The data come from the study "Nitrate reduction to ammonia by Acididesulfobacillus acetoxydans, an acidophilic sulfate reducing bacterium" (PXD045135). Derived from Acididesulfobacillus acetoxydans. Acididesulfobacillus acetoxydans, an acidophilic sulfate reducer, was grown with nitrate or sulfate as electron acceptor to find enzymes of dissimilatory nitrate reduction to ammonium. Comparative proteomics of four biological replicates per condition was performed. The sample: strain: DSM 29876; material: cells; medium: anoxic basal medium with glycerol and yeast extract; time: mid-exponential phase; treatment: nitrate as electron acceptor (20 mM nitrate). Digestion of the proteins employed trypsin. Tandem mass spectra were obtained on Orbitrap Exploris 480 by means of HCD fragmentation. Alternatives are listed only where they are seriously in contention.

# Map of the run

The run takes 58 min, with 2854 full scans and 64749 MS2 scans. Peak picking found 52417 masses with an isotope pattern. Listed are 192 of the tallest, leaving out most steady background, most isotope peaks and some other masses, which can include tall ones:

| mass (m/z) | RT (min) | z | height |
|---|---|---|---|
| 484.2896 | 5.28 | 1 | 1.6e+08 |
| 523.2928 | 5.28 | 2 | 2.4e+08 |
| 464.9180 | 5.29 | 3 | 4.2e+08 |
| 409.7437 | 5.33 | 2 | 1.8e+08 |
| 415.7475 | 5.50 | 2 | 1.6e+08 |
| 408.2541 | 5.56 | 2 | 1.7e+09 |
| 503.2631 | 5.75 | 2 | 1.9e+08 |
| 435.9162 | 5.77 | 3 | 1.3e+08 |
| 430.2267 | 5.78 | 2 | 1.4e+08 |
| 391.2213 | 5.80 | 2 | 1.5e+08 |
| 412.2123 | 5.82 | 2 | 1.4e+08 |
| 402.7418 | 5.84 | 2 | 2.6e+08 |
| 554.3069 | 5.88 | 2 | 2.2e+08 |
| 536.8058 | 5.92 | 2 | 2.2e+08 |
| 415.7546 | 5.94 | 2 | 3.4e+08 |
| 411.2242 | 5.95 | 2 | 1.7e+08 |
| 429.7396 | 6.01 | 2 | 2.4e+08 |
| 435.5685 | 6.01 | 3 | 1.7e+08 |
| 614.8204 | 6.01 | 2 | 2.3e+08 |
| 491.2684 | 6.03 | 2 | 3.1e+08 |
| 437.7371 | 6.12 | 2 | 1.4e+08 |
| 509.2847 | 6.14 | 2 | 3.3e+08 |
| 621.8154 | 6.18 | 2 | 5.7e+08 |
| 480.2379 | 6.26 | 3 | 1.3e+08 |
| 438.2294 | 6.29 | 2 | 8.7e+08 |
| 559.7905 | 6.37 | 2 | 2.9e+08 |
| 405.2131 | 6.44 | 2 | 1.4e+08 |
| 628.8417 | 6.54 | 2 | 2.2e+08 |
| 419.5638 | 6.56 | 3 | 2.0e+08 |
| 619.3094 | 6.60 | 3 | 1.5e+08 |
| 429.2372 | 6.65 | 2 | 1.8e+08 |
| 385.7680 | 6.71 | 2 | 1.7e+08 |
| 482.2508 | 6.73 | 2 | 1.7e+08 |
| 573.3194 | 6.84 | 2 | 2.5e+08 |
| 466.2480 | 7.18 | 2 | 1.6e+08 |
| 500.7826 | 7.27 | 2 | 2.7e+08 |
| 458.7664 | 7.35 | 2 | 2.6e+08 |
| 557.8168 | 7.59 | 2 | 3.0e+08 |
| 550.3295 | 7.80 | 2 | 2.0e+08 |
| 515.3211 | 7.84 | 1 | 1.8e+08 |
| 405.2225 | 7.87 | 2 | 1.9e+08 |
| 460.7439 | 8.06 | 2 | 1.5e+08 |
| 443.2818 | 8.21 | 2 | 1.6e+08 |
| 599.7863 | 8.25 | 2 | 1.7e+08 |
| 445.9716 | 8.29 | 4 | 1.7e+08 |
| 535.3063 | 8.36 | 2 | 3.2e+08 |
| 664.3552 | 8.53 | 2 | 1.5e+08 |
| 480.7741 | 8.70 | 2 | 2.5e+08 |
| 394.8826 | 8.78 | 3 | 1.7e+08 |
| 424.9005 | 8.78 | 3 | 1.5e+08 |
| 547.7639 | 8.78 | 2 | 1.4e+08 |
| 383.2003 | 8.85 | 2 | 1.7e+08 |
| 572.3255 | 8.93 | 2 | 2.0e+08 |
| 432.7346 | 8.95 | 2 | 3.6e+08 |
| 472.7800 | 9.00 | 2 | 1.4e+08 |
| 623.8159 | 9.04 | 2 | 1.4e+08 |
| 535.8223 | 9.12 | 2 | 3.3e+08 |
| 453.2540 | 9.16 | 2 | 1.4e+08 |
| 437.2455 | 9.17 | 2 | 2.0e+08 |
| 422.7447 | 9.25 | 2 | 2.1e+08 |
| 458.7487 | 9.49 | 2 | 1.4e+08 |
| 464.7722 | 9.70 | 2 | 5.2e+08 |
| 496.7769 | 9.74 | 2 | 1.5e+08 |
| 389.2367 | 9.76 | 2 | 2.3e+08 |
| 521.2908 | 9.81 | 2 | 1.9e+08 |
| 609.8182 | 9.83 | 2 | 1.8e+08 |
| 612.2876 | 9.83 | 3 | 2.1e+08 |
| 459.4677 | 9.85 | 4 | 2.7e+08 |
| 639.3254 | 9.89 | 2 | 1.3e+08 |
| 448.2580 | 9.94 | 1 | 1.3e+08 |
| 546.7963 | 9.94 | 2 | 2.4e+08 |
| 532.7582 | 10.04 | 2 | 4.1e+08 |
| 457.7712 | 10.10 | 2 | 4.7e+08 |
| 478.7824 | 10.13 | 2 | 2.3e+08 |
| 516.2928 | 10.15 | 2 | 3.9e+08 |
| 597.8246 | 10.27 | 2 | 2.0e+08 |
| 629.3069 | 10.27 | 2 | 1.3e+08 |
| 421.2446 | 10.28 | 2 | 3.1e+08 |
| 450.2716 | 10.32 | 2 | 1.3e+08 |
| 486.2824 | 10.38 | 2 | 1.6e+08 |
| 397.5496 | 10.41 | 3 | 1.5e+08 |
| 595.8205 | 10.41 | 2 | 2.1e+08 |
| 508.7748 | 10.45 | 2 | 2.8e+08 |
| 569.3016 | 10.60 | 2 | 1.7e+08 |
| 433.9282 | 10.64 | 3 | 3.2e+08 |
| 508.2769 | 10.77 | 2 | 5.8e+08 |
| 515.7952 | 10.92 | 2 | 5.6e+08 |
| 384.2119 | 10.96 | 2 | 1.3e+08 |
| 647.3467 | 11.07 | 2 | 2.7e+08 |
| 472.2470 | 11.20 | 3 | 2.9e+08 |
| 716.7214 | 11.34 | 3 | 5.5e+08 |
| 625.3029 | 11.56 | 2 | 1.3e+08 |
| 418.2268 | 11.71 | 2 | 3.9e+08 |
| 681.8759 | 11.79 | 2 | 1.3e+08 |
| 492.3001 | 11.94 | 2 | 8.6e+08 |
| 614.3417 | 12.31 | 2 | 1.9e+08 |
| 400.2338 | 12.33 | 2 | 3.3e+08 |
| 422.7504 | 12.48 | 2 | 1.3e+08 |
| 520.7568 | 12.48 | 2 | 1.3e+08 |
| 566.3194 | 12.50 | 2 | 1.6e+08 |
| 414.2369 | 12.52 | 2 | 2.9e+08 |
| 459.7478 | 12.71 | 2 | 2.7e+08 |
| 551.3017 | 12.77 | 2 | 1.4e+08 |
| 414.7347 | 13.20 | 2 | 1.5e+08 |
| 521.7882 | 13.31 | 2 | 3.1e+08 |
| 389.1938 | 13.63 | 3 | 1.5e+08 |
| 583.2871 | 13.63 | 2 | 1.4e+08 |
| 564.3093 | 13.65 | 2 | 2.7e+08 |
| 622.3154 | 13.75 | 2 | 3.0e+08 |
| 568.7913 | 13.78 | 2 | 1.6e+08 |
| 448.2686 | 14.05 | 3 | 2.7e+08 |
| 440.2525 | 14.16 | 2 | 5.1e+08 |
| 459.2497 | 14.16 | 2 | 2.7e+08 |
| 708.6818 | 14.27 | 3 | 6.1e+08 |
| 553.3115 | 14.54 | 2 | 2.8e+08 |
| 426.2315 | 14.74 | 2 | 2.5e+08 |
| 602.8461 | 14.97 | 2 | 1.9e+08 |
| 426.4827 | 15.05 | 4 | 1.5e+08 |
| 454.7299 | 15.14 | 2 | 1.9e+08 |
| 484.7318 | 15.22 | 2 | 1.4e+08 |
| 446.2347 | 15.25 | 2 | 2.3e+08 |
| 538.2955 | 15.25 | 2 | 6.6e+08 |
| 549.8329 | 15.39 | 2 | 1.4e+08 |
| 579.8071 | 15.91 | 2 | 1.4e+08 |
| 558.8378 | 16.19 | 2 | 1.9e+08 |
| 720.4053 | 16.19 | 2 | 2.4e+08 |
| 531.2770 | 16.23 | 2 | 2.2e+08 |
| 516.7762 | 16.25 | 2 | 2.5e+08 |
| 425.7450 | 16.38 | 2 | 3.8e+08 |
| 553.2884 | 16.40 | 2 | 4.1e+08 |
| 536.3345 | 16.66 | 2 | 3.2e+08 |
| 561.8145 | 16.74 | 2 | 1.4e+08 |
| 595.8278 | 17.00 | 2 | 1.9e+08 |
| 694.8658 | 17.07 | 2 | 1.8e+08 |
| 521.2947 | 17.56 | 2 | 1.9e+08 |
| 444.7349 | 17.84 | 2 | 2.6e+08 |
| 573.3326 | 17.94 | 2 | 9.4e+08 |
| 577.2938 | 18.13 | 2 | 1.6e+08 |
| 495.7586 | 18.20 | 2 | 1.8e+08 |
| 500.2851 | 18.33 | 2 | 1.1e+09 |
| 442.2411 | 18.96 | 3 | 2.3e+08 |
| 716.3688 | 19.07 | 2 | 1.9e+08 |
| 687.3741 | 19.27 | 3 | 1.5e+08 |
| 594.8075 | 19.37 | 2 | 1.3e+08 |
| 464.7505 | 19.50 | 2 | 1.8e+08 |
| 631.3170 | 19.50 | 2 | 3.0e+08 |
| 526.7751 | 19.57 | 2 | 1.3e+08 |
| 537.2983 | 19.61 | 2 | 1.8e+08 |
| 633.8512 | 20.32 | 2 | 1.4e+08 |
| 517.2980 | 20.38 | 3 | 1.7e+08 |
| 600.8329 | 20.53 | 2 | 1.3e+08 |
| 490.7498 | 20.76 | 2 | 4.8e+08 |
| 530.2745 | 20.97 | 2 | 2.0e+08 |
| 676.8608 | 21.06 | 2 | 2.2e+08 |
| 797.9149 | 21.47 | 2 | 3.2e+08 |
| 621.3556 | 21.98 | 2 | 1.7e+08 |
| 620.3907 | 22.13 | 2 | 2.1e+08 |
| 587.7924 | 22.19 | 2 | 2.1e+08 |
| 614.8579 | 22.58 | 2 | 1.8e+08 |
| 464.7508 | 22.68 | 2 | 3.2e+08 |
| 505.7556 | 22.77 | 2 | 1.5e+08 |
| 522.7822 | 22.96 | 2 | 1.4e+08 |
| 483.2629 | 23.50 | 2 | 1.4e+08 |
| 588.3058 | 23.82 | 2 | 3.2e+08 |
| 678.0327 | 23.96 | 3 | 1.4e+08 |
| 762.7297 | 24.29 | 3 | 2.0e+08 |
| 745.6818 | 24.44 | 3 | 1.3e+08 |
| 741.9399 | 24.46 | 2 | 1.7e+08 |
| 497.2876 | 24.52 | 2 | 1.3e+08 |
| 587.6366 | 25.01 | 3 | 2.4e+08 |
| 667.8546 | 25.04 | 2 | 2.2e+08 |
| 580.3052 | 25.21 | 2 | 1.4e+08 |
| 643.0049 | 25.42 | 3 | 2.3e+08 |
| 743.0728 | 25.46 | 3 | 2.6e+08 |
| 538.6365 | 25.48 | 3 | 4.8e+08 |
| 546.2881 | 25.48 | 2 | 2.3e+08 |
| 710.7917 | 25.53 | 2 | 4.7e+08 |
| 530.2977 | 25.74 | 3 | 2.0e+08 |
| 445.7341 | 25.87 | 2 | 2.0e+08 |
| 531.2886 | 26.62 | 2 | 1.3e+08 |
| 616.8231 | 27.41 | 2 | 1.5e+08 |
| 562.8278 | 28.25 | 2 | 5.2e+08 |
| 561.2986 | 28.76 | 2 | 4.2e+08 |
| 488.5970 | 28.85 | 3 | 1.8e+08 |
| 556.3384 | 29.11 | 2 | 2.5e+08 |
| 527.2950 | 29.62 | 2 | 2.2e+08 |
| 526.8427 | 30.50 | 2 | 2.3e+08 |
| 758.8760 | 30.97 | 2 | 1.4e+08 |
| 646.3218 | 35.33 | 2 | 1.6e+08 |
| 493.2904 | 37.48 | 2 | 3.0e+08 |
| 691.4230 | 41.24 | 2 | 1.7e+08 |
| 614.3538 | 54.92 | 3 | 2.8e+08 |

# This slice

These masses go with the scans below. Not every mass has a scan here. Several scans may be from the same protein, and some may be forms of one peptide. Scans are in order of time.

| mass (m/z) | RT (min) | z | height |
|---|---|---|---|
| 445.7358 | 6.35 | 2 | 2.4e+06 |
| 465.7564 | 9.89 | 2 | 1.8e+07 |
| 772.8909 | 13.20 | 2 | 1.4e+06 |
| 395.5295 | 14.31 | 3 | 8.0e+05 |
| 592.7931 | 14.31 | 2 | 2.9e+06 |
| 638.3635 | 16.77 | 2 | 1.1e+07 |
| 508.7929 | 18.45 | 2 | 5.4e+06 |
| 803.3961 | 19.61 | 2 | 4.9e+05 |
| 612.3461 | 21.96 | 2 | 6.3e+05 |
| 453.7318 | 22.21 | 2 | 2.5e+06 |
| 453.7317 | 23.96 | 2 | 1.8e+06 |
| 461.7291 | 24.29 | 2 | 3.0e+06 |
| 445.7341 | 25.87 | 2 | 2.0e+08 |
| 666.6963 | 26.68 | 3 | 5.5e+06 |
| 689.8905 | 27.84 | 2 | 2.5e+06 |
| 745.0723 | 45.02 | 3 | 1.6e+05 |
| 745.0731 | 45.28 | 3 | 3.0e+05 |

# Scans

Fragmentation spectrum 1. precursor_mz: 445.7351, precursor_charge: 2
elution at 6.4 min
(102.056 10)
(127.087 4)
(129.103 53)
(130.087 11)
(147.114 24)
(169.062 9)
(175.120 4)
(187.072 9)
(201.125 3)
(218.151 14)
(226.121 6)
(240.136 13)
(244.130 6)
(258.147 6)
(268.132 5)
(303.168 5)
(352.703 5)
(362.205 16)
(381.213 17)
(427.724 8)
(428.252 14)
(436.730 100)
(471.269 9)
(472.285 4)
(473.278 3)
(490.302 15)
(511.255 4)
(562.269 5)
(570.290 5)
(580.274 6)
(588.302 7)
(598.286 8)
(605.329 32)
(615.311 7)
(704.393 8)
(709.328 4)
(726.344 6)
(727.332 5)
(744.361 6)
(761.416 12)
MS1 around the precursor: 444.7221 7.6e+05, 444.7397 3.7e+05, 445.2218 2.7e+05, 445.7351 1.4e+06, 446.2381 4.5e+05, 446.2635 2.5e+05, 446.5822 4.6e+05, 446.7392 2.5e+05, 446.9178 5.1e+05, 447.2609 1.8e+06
Rank 1: EGVDKSQK, 99%
Fragment annotation: [(436.730, "precursor-H2O++"), (129.103, "y1-H2O"), (605.329, "y5"), (147.114, "y1"), (381.213, "y7++"), (362.205, "y3"), (490.302, "y4"), (761.416, "y7"), (130.087, "y1-NH3"), (102.056, "a1"), (169.062, "b2-H2O"), (187.072, "b2"), (598.286, "b6-H2O"), (704.393, "y6"), (588.302, "y5-NH3"), (244.130, "DK internal"), (726.344, "b7-H2O"), (744.361, "b7"), (258.147, "a3"), (352.703, "y6++"), (268.132, "b3-H2O"), (303.168, "y5++"), (727.332, "b7-NH3"), (511.255, "b5-H2O"), (473.278, "y4-NH3")]

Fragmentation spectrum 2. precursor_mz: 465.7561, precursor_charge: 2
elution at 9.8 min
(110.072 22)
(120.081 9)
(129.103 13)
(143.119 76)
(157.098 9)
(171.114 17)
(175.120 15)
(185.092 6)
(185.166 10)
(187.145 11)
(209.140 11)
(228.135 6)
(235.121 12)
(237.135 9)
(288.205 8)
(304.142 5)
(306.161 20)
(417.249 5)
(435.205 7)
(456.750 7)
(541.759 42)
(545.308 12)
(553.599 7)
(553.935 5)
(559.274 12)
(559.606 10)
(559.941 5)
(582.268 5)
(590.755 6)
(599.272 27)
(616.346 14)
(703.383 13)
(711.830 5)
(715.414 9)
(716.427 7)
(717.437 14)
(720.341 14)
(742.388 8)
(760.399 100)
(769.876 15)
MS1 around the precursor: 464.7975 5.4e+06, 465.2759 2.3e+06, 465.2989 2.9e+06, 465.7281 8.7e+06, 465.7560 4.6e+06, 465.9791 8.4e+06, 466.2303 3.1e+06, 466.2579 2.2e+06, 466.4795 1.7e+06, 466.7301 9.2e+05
Rank 1: GIGSAQEIR, 99%
Fragment annotation: [(760.399, "y7"), (143.119, "a2"), (171.114, "b2"), (175.120, "y1"), (616.346, "y5"), (703.383, "y6"), (545.308, "y4"), (742.388, "y7-H2O"), (288.205, "y2"), (456.750, "precursor-H2O++"), (228.135, "b3"), (417.249, "y3")]

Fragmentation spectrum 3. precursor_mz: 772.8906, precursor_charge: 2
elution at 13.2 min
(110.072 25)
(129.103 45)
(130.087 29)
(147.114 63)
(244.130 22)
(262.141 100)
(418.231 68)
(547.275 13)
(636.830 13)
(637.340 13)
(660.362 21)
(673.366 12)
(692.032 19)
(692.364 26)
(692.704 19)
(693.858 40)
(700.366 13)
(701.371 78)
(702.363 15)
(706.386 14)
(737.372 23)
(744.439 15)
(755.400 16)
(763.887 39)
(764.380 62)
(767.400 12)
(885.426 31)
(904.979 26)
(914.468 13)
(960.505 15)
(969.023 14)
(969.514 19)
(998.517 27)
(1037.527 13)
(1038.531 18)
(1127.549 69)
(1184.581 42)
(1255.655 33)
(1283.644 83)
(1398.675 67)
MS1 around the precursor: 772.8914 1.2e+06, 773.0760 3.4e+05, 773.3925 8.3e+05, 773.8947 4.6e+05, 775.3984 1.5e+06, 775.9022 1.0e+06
Rank 1: ASNGGNIRDLEGVDK, 99%
Fragment annotation: [(262.141, "y2"), (1283.644, "b13"), (1127.549, "b11"), (418.231, "y4"), (1398.675, "b14"), (147.114, "y1"), (764.380, "precursor-NH3++"), (129.103, "y1-H2O"), (1184.581, "b12"), (693.858, "y13++"), (763.887, "precursor-H2O++"), (1255.655, "a13"), (885.426, "b9"), (130.087, "y1-NH3"), (998.517, "b10"), (737.372, "y14++"), (244.130, "y2-H2O"), (660.362, "y6"), (547.275, "y5"), (636.830, "y12++"), (914.468, "y8-NH3")]

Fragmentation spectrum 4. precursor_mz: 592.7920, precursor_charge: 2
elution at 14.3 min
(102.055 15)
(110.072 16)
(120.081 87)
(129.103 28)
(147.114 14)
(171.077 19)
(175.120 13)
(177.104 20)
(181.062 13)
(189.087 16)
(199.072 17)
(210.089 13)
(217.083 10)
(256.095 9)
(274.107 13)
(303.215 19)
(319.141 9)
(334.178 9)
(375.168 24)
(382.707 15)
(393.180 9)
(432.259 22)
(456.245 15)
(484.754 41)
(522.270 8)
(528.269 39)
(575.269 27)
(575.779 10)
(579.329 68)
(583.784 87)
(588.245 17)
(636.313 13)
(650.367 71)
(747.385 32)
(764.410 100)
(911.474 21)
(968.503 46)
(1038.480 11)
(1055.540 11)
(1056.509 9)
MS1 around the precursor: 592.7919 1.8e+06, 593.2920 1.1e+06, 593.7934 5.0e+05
Rank 1: ESGFNAFERK, 99%
Fragment annotation: [(764.410, "y6"), (120.081, "Imm-F"), (583.784, "precursor-H2O++"), (650.367, "y5"), (579.329, "y4"), (968.503, "y8"), (484.754, "y8++"), (528.269, "y9++"), (747.385, "y6-NH3"), (129.103, "y1-H2O"), (432.259, "y3"), (911.474, "y7"), (303.215, "y2"), (588.245, "b6-H2O"), (199.072, "b2-H2O"), (189.087, "a2"), (102.055, "a1"), (456.245, "y7++"), (382.707, "y6++"), (147.114, "y1"), (274.107, "b3"), (1055.540, "y9"), (1038.480, "b9"), (217.083, "b2"), (256.095, "b3-H2O"), (319.141, "GFN internal")]

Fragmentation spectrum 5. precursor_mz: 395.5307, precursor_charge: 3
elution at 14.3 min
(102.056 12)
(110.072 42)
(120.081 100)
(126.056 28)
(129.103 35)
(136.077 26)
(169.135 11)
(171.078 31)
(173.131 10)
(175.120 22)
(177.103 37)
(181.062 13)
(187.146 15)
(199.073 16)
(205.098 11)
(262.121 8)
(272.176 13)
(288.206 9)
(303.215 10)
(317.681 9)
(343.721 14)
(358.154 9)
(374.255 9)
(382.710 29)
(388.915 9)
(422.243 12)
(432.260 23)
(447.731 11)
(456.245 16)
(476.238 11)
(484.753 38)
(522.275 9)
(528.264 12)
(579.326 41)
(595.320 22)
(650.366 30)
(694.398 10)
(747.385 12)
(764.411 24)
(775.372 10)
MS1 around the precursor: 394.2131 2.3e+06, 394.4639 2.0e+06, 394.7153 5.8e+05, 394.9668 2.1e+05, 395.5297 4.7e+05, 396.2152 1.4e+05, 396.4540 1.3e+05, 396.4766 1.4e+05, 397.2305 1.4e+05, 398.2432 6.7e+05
Same neutral mass as scan 4, in a different charge state and at about the same time. Shared peaks include that scan's y3, y4, y5, y6, y6++, y7++, y8++ and y9++.
Rank 1: ESGFNAFERK, 99%
Fragment annotation: [(120.081, "Imm-F"), (579.326, "y4"), (484.753, "y8++"), (177.103, "GF-CO internal"), (129.103, "y1-H2O"), (650.366, "y5"), (382.710, "y6++"), (764.411, "y6"), (432.260, "y3"), (456.245, "y7++"), (199.073, "b2-H2O"), (747.385, "y6-NH3"), (102.056, "a1"), (528.264, "y9++"), (476.238, "y8-NH3++"), (447.731, "y7-NH3++"), (205.098, "GF internal"), (303.215, "y2"), (262.121, "FN internal")]

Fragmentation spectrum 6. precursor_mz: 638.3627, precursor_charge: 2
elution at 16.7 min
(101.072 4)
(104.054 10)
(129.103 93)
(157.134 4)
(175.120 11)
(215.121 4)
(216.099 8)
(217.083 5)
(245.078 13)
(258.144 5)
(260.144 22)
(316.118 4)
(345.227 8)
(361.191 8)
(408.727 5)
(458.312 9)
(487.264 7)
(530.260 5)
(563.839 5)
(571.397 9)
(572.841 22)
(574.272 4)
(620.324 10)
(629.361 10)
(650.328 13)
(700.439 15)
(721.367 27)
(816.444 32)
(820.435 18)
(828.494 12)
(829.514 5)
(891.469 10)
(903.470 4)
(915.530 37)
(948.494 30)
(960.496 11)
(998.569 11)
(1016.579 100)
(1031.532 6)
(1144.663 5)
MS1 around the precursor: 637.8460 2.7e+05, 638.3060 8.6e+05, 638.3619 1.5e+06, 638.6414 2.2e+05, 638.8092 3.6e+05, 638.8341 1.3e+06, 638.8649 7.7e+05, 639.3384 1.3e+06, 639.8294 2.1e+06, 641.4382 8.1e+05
Rank 1: MKTSQEIIGLR, 99%
Fragment annotation: [(1016.579, "y9"), (915.530, "y8"), (572.841, "y10++"), (260.144, "b2"), (700.439, "y6"), (828.494, "y7"), (998.569, "y9-H2O"), (175.120, "y1"), (629.361, "precursor-H2O++"), (104.054, "Imm-M"), (458.312, "y4"), (571.397, "y5"), (361.191, "b3"), (345.227, "y3"), (563.839, "y10-H2O++"), (101.072, "Imm-Q")]
Likely also present: GASLGAVAYSPQR, 2+, precursor 638.84. Ions: b3 216.099, y4 487.264, y5 650.328, y6 721.367, y7 820.435, y8 891.469, y9 948.494

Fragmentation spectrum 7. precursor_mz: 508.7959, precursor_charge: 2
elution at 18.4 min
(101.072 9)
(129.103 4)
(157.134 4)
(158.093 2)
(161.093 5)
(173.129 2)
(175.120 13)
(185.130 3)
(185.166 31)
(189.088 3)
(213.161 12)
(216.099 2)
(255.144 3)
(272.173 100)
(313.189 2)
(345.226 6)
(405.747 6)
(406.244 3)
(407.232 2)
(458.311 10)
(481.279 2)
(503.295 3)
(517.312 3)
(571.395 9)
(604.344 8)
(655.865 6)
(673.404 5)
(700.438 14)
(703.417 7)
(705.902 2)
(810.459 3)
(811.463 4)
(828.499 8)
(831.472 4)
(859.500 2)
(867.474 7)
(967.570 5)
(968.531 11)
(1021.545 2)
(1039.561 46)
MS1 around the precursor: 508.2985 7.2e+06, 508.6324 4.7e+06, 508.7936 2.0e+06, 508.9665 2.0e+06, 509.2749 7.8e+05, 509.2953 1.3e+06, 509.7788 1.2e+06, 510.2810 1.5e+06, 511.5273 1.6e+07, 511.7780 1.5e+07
Compared with scan 6, this peptide measures about 259.13 Da lighter. Recurring here: scan 6's y1, y3, y4, y5, y6 and y7.
Rank 1: TSQEIIGLR, 99%
Fragment annotation: [(700.438, "y6"), (175.120, "y1"), (458.311, "y4"), (101.072, "Imm-Q"), (571.395, "y5"), (828.499, "y7"), (345.226, "y3"), (405.747, "y7-H2O++"), (161.093, "a2"), (189.088, "b2"), (406.244, "y7-NH3++"), (158.093, "y1-NH3")]

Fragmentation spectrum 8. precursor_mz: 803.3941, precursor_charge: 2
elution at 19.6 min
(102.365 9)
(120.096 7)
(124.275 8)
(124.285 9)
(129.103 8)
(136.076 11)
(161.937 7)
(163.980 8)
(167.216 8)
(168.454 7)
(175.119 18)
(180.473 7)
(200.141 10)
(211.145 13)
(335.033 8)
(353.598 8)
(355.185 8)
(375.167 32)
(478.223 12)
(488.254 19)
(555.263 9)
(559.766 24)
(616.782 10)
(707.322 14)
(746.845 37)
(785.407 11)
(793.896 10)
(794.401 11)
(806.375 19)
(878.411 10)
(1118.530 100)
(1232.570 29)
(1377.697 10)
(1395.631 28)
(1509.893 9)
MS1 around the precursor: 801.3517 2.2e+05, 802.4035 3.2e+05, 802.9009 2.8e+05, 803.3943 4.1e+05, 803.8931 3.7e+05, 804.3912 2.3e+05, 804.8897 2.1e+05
Rank 1: IPYNPSQVNAMSER, 99%
Fragment annotation: [(1118.530, "y10"), (746.845, "y13++"), (375.167, "PYN internal"), (1232.570, "y11"), (1395.631, "y12"), (559.766, "y10++"), (488.254, "b4"), (806.375, "y7"), (175.119, "y1"), (707.322, "y6"), (211.145, "b2"), (136.076, "Imm-Y"), (616.782, "y11++")]

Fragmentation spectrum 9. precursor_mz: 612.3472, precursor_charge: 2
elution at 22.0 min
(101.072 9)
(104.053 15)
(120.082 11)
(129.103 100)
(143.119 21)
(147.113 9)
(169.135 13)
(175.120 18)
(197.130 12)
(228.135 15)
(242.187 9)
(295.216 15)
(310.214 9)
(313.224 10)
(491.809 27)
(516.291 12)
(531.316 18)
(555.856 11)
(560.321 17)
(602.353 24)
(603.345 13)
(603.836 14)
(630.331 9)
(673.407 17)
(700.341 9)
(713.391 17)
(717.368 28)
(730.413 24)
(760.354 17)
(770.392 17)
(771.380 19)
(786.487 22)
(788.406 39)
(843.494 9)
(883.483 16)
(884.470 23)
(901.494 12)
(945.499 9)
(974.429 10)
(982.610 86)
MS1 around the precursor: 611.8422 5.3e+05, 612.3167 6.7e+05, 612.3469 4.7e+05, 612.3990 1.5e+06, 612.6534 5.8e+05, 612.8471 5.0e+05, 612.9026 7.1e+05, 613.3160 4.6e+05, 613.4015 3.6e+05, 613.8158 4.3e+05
Rank 1: unassigned

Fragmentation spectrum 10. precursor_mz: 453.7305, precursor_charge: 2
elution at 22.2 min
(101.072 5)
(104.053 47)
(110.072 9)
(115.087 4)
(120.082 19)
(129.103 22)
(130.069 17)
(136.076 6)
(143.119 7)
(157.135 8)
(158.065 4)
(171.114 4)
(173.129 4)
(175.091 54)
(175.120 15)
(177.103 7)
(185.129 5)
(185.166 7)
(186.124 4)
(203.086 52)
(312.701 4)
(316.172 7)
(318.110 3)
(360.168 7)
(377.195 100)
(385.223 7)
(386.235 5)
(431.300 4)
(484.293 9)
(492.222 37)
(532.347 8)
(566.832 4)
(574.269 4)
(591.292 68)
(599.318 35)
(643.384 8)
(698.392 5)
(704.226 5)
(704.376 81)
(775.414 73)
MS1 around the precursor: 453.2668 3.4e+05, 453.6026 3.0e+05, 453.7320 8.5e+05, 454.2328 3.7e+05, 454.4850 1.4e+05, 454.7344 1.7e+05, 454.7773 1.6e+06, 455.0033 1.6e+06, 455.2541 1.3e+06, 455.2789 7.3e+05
Rank 1: MAIVDW[Oxidation]R, 90%
Fragment annotation: [(377.195, "y2"), (704.376, "y5"), (775.414, "y6"), (591.292, "y4"), (175.091, "a2"), (203.086, "b2"), (104.053, "Imm-M"), (492.222, "y3"), (175.120, "y1"), (157.135, "AI-CO internal"), (360.168, "y2-NH3"), (316.172, "b3"), (185.129, "AI internal"), (574.269, "y4-NH3"), (318.110, "DW[Oxidation] internal")]

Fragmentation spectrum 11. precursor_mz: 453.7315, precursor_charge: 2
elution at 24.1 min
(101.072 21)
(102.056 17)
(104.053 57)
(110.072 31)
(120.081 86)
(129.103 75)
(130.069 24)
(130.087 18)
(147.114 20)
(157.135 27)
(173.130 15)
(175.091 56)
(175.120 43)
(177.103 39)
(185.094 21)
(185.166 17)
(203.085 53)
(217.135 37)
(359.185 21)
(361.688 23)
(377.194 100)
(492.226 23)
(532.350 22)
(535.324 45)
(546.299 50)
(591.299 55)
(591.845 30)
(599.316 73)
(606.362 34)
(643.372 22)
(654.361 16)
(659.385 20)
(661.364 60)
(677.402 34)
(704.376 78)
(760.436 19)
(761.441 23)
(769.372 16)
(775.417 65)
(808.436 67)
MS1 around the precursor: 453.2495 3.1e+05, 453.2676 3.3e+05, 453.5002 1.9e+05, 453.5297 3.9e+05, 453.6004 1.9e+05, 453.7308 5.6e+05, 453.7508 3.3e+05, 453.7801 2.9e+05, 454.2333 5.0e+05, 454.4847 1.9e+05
Same precursor as scan 10, but 2 min later. The peaks in common include that scan's b2, y1, y2, y3, y4, y5 and y6.
Rank 1: MAIVDW[Oxidation]R, 90%
Fragment annotation: [(377.194, "y2"), (704.376, "y5"), (775.417, "y6"), (104.053, "Imm-M"), (175.091, "a2"), (591.299, "y4"), (203.085, "b2"), (175.120, "y1"), (492.226, "y3"), (359.185, "y2-H2O")]

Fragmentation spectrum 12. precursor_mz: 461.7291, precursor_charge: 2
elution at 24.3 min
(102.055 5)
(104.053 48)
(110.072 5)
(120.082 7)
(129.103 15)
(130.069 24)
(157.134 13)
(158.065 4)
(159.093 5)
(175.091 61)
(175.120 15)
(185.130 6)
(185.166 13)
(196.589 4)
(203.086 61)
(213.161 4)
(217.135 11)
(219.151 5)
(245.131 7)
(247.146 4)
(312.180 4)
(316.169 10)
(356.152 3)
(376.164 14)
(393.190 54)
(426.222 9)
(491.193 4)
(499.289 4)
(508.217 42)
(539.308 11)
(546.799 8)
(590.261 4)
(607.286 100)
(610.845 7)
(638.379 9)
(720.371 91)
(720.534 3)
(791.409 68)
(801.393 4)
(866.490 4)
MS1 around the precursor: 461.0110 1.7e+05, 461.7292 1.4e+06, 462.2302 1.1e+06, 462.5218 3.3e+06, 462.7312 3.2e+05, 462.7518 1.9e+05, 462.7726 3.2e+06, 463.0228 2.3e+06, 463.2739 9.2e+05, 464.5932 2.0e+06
Compared with scan 11, this peptide measures about 16.00 Da heavier. The peaks in common include that scan's b2 and y1. Moved by the same mass: scan 11's y2 to 393.190, y3 to 508.217, y4 to 607.286, y5 to 720.371, y6 to 791.409.
Rank 1: MAIVDW[Dioxidation]R, 90%
Fragment annotation: [(607.286, "y4"), (720.371, "y5"), (791.409, "y6"), (175.091, "a2"), (203.086, "b2"), (393.190, "y2"), (104.053, "Imm-M"), (508.217, "y3"), (175.120, "y1"), (376.164, "y2-NH3"), (185.166, "IV-CO internal"), (157.134, "AI-CO internal"), (316.169, "b3"), (185.130, "AI internal"), (159.093, "Imm-W"), (590.261, "y4-NH3"), (491.193, "y3-NH3"), (213.161, "IV internal")]

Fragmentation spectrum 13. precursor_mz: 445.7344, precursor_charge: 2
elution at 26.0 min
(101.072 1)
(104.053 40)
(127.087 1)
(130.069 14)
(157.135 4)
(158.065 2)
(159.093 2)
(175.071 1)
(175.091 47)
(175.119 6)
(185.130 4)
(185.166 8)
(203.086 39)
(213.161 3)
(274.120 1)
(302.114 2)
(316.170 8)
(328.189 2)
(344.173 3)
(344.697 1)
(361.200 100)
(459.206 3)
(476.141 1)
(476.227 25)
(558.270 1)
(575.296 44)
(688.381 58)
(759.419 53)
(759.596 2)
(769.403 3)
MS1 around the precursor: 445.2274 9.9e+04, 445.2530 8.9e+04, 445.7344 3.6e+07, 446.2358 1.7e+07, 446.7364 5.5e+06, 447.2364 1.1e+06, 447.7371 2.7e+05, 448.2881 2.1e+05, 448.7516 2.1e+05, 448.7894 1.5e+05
Against scan 10, this peptide measures about 15.99 Da lighter. Shared peaks include that scan's b2, b3 and y1. Shifted by that mass: that scan's y2 to 361.200, y3 to 476.227, y4 to 575.296, y5 to 688.381, y6 to 759.419.
Rank 1: MAIVDWR, 99%
Fragment annotation: [(361.200, "y2"), (688.381, "y5"), (759.419, "y6"), (175.091, "a2"), (575.296, "y4"), (104.053, "Imm-M"), (203.086, "b2"), (476.227, "y3"), (316.170, "b3"), (185.166, "IV-CO internal"), (175.119, "y1"), (157.135, "AI-CO internal"), (185.130, "AI internal"), (344.173, "y2-NH3"), (213.161, "IV internal"), (459.206, "y3-NH3"), (328.189, "IVD internal"), (302.114, "DW internal"), (159.093, "Imm-W"), (274.120, "DW-CO internal"), (344.697, "y5++"), (558.270, "y4-NH3")]

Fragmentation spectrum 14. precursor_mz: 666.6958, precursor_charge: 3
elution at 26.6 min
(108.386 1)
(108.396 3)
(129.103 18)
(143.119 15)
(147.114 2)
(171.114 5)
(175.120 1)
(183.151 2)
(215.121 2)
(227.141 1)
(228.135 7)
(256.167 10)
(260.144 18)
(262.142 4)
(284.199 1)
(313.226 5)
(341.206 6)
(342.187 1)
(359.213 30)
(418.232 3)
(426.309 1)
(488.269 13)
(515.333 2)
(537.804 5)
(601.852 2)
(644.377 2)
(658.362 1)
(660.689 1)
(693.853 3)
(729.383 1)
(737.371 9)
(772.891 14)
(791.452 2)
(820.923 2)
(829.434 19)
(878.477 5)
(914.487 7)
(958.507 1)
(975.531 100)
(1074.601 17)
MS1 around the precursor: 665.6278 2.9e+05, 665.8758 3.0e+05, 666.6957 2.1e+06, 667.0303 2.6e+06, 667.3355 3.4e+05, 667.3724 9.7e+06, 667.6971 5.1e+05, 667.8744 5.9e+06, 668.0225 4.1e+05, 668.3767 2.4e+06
Relative to scan 3, this peptide measures about 453.30 Da heavier. Recurring here: scan 3's y1, y2, y4, y13++ and y14++.
Rank 1: GIGILASNGGNIRDLEGVDK, 90%
Fragment annotation: [(829.434, "y16++"), (129.103, "y1-H2O"), (143.119, "a2"), (772.891, "y15++"), (737.371, "y14++"), (228.135, "b3"), (914.487, "y18++"), (171.114, "b2"), (262.142, "y2"), (693.853, "y13++"), (418.232, "y4"), (147.114, "y1"), (820.923, "y16-NH3++"), (284.199, "IGI internal"), (660.689, "precursor-H2O+++")]
Likely also present: MKVPSFELQVR, 2+, precursor 667.37. Ions: y1 175.120, b2 260.144, b3 359.213, y4 515.333, y5 644.377, y7 878.477, y8 975.531, y9 1074.601

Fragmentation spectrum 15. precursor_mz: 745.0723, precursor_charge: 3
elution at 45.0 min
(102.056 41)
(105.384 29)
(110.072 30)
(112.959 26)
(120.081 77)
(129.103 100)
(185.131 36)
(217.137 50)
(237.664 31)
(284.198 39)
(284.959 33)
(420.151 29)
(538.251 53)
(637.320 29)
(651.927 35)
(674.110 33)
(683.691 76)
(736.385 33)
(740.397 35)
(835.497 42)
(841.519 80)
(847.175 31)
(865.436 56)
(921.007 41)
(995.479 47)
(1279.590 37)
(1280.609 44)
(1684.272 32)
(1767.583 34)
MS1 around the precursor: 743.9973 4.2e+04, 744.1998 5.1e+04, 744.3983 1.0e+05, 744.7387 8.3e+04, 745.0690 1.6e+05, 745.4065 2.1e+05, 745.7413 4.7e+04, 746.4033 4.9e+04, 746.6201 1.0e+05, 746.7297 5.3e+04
Rank 1: VLTKTGQLIGEVEEVVFDEK, 90%
Fragment annotation: [(129.103, "y1-H2O"), (841.519, "b8"), (120.081, "Imm-F"), (865.436, "y7"), (538.251, "y4"), (102.056, "Imm-E"), (284.198, "LIG internal"), (1279.590, "y11"), (740.397, "b14-H2O++"), (736.385, "y6"), (637.320, "y5")]

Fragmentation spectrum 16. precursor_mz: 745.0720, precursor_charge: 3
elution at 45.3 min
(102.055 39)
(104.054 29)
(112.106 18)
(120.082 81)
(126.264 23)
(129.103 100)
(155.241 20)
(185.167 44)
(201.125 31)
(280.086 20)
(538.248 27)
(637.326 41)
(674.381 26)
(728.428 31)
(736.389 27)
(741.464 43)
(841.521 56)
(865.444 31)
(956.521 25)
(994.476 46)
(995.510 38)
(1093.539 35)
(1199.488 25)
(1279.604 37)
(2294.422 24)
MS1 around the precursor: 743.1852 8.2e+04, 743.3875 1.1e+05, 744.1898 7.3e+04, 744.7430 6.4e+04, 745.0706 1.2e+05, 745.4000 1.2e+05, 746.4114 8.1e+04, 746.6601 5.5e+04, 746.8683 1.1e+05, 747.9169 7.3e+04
The same precursor as scan 15 and at about the same time. Recurring here: scan 15's b8, y4, y5, y6, y7 and y11.
Rank 1: VLTKTGQLIGEVEEVVFDEK, 90%
Fragment annotation: [(129.103, "y1-H2O"), (120.082, "Imm-F"), (841.521, "b8"), (994.476, "y8"), (185.167, "a2"), (637.326, "y5"), (102.055, "Imm-E"), (1279.604, "y11"), (1093.539, "y9"), (728.428, "b7"), (865.444, "y7"), (538.248, "y4"), (736.389, "y6")]

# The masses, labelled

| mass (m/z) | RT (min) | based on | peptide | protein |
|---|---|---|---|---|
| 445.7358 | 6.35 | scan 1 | EGVDKSQK | 1,3-propanediol dehydrogenase (A0A8S0VVU0) |
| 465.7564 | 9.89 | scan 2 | GIGSAQEIR | 1,3-propanediol dehydrogenase (A0A8S0VVU0) |
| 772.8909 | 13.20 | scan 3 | ASNGGNIRDLEGVDK | 1,3-propanediol dehydrogenase (A0A8S0VVU0) |
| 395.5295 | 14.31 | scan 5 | ESGFNAFERK | PRC-barrel domain protein (A0A8S0XBC6) |
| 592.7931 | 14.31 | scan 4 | ESGFNAFERK | PRC-barrel domain protein (A0A8S0XBC6) |
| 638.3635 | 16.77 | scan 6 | MKTSQEIIGLR | PRC-barrel domain protein (A0A8S0XBC6) |
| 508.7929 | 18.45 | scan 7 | TSQEIIGLR | PRC-barrel domain protein (A0A8S0XBC6) |
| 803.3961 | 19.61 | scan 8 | IPYNPSQVNAMSER | Carbon monoxide dehydrogenase (A0A8S0WVD8) |
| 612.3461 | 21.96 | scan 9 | unassigned | - |
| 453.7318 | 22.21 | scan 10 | MAIVDW[Oxidation]R | 1,3-propanediol dehydrogenase (A0A8S0VVU0) |
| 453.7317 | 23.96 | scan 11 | MAIVDW[Oxidation]R | 1,3-propanediol dehydrogenase (A0A8S0VVU0) |
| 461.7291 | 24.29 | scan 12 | MAIVDW[Dioxidation]R | 1,3-propanediol dehydrogenase (A0A8S0VVU0) |
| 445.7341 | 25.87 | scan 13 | MAIVDWR | 1,3-propanediol dehydrogenase (A0A8S0VVU0) |
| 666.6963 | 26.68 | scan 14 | GIGILASNGGNIRDLEGVDK | 1,3-propanediol dehydrogenase (A0A8S0VVU0) |
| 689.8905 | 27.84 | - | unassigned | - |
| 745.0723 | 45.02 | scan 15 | VLTKTGQLIGEVEEVVFDEK | PRC-barrel domain protein (A0A8S0XBC6) |
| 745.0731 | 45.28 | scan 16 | VLTKTGQLIGEVEEVVFDEK | PRC-barrel domain protein (A0A8S0XBC6) |

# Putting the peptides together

- Scans 1, 2, 3, 10, 11, 12, 13 and 14: 5 peptides of 1,3-propanediol dehydrogenase (DEACI_0773, A0A8S0VVU0). These scans cover residues 19-27, 110-132 and 165-171 of its 387 residues.
- Scans 4, 5, 6, 7, 15 and 16: 4 peptides of PRC-barrel domain protein (DEACI_1394, A0A8S0XBC6). These scans cover residues 1-11, 98-117 and 193-202 of its 253 residues.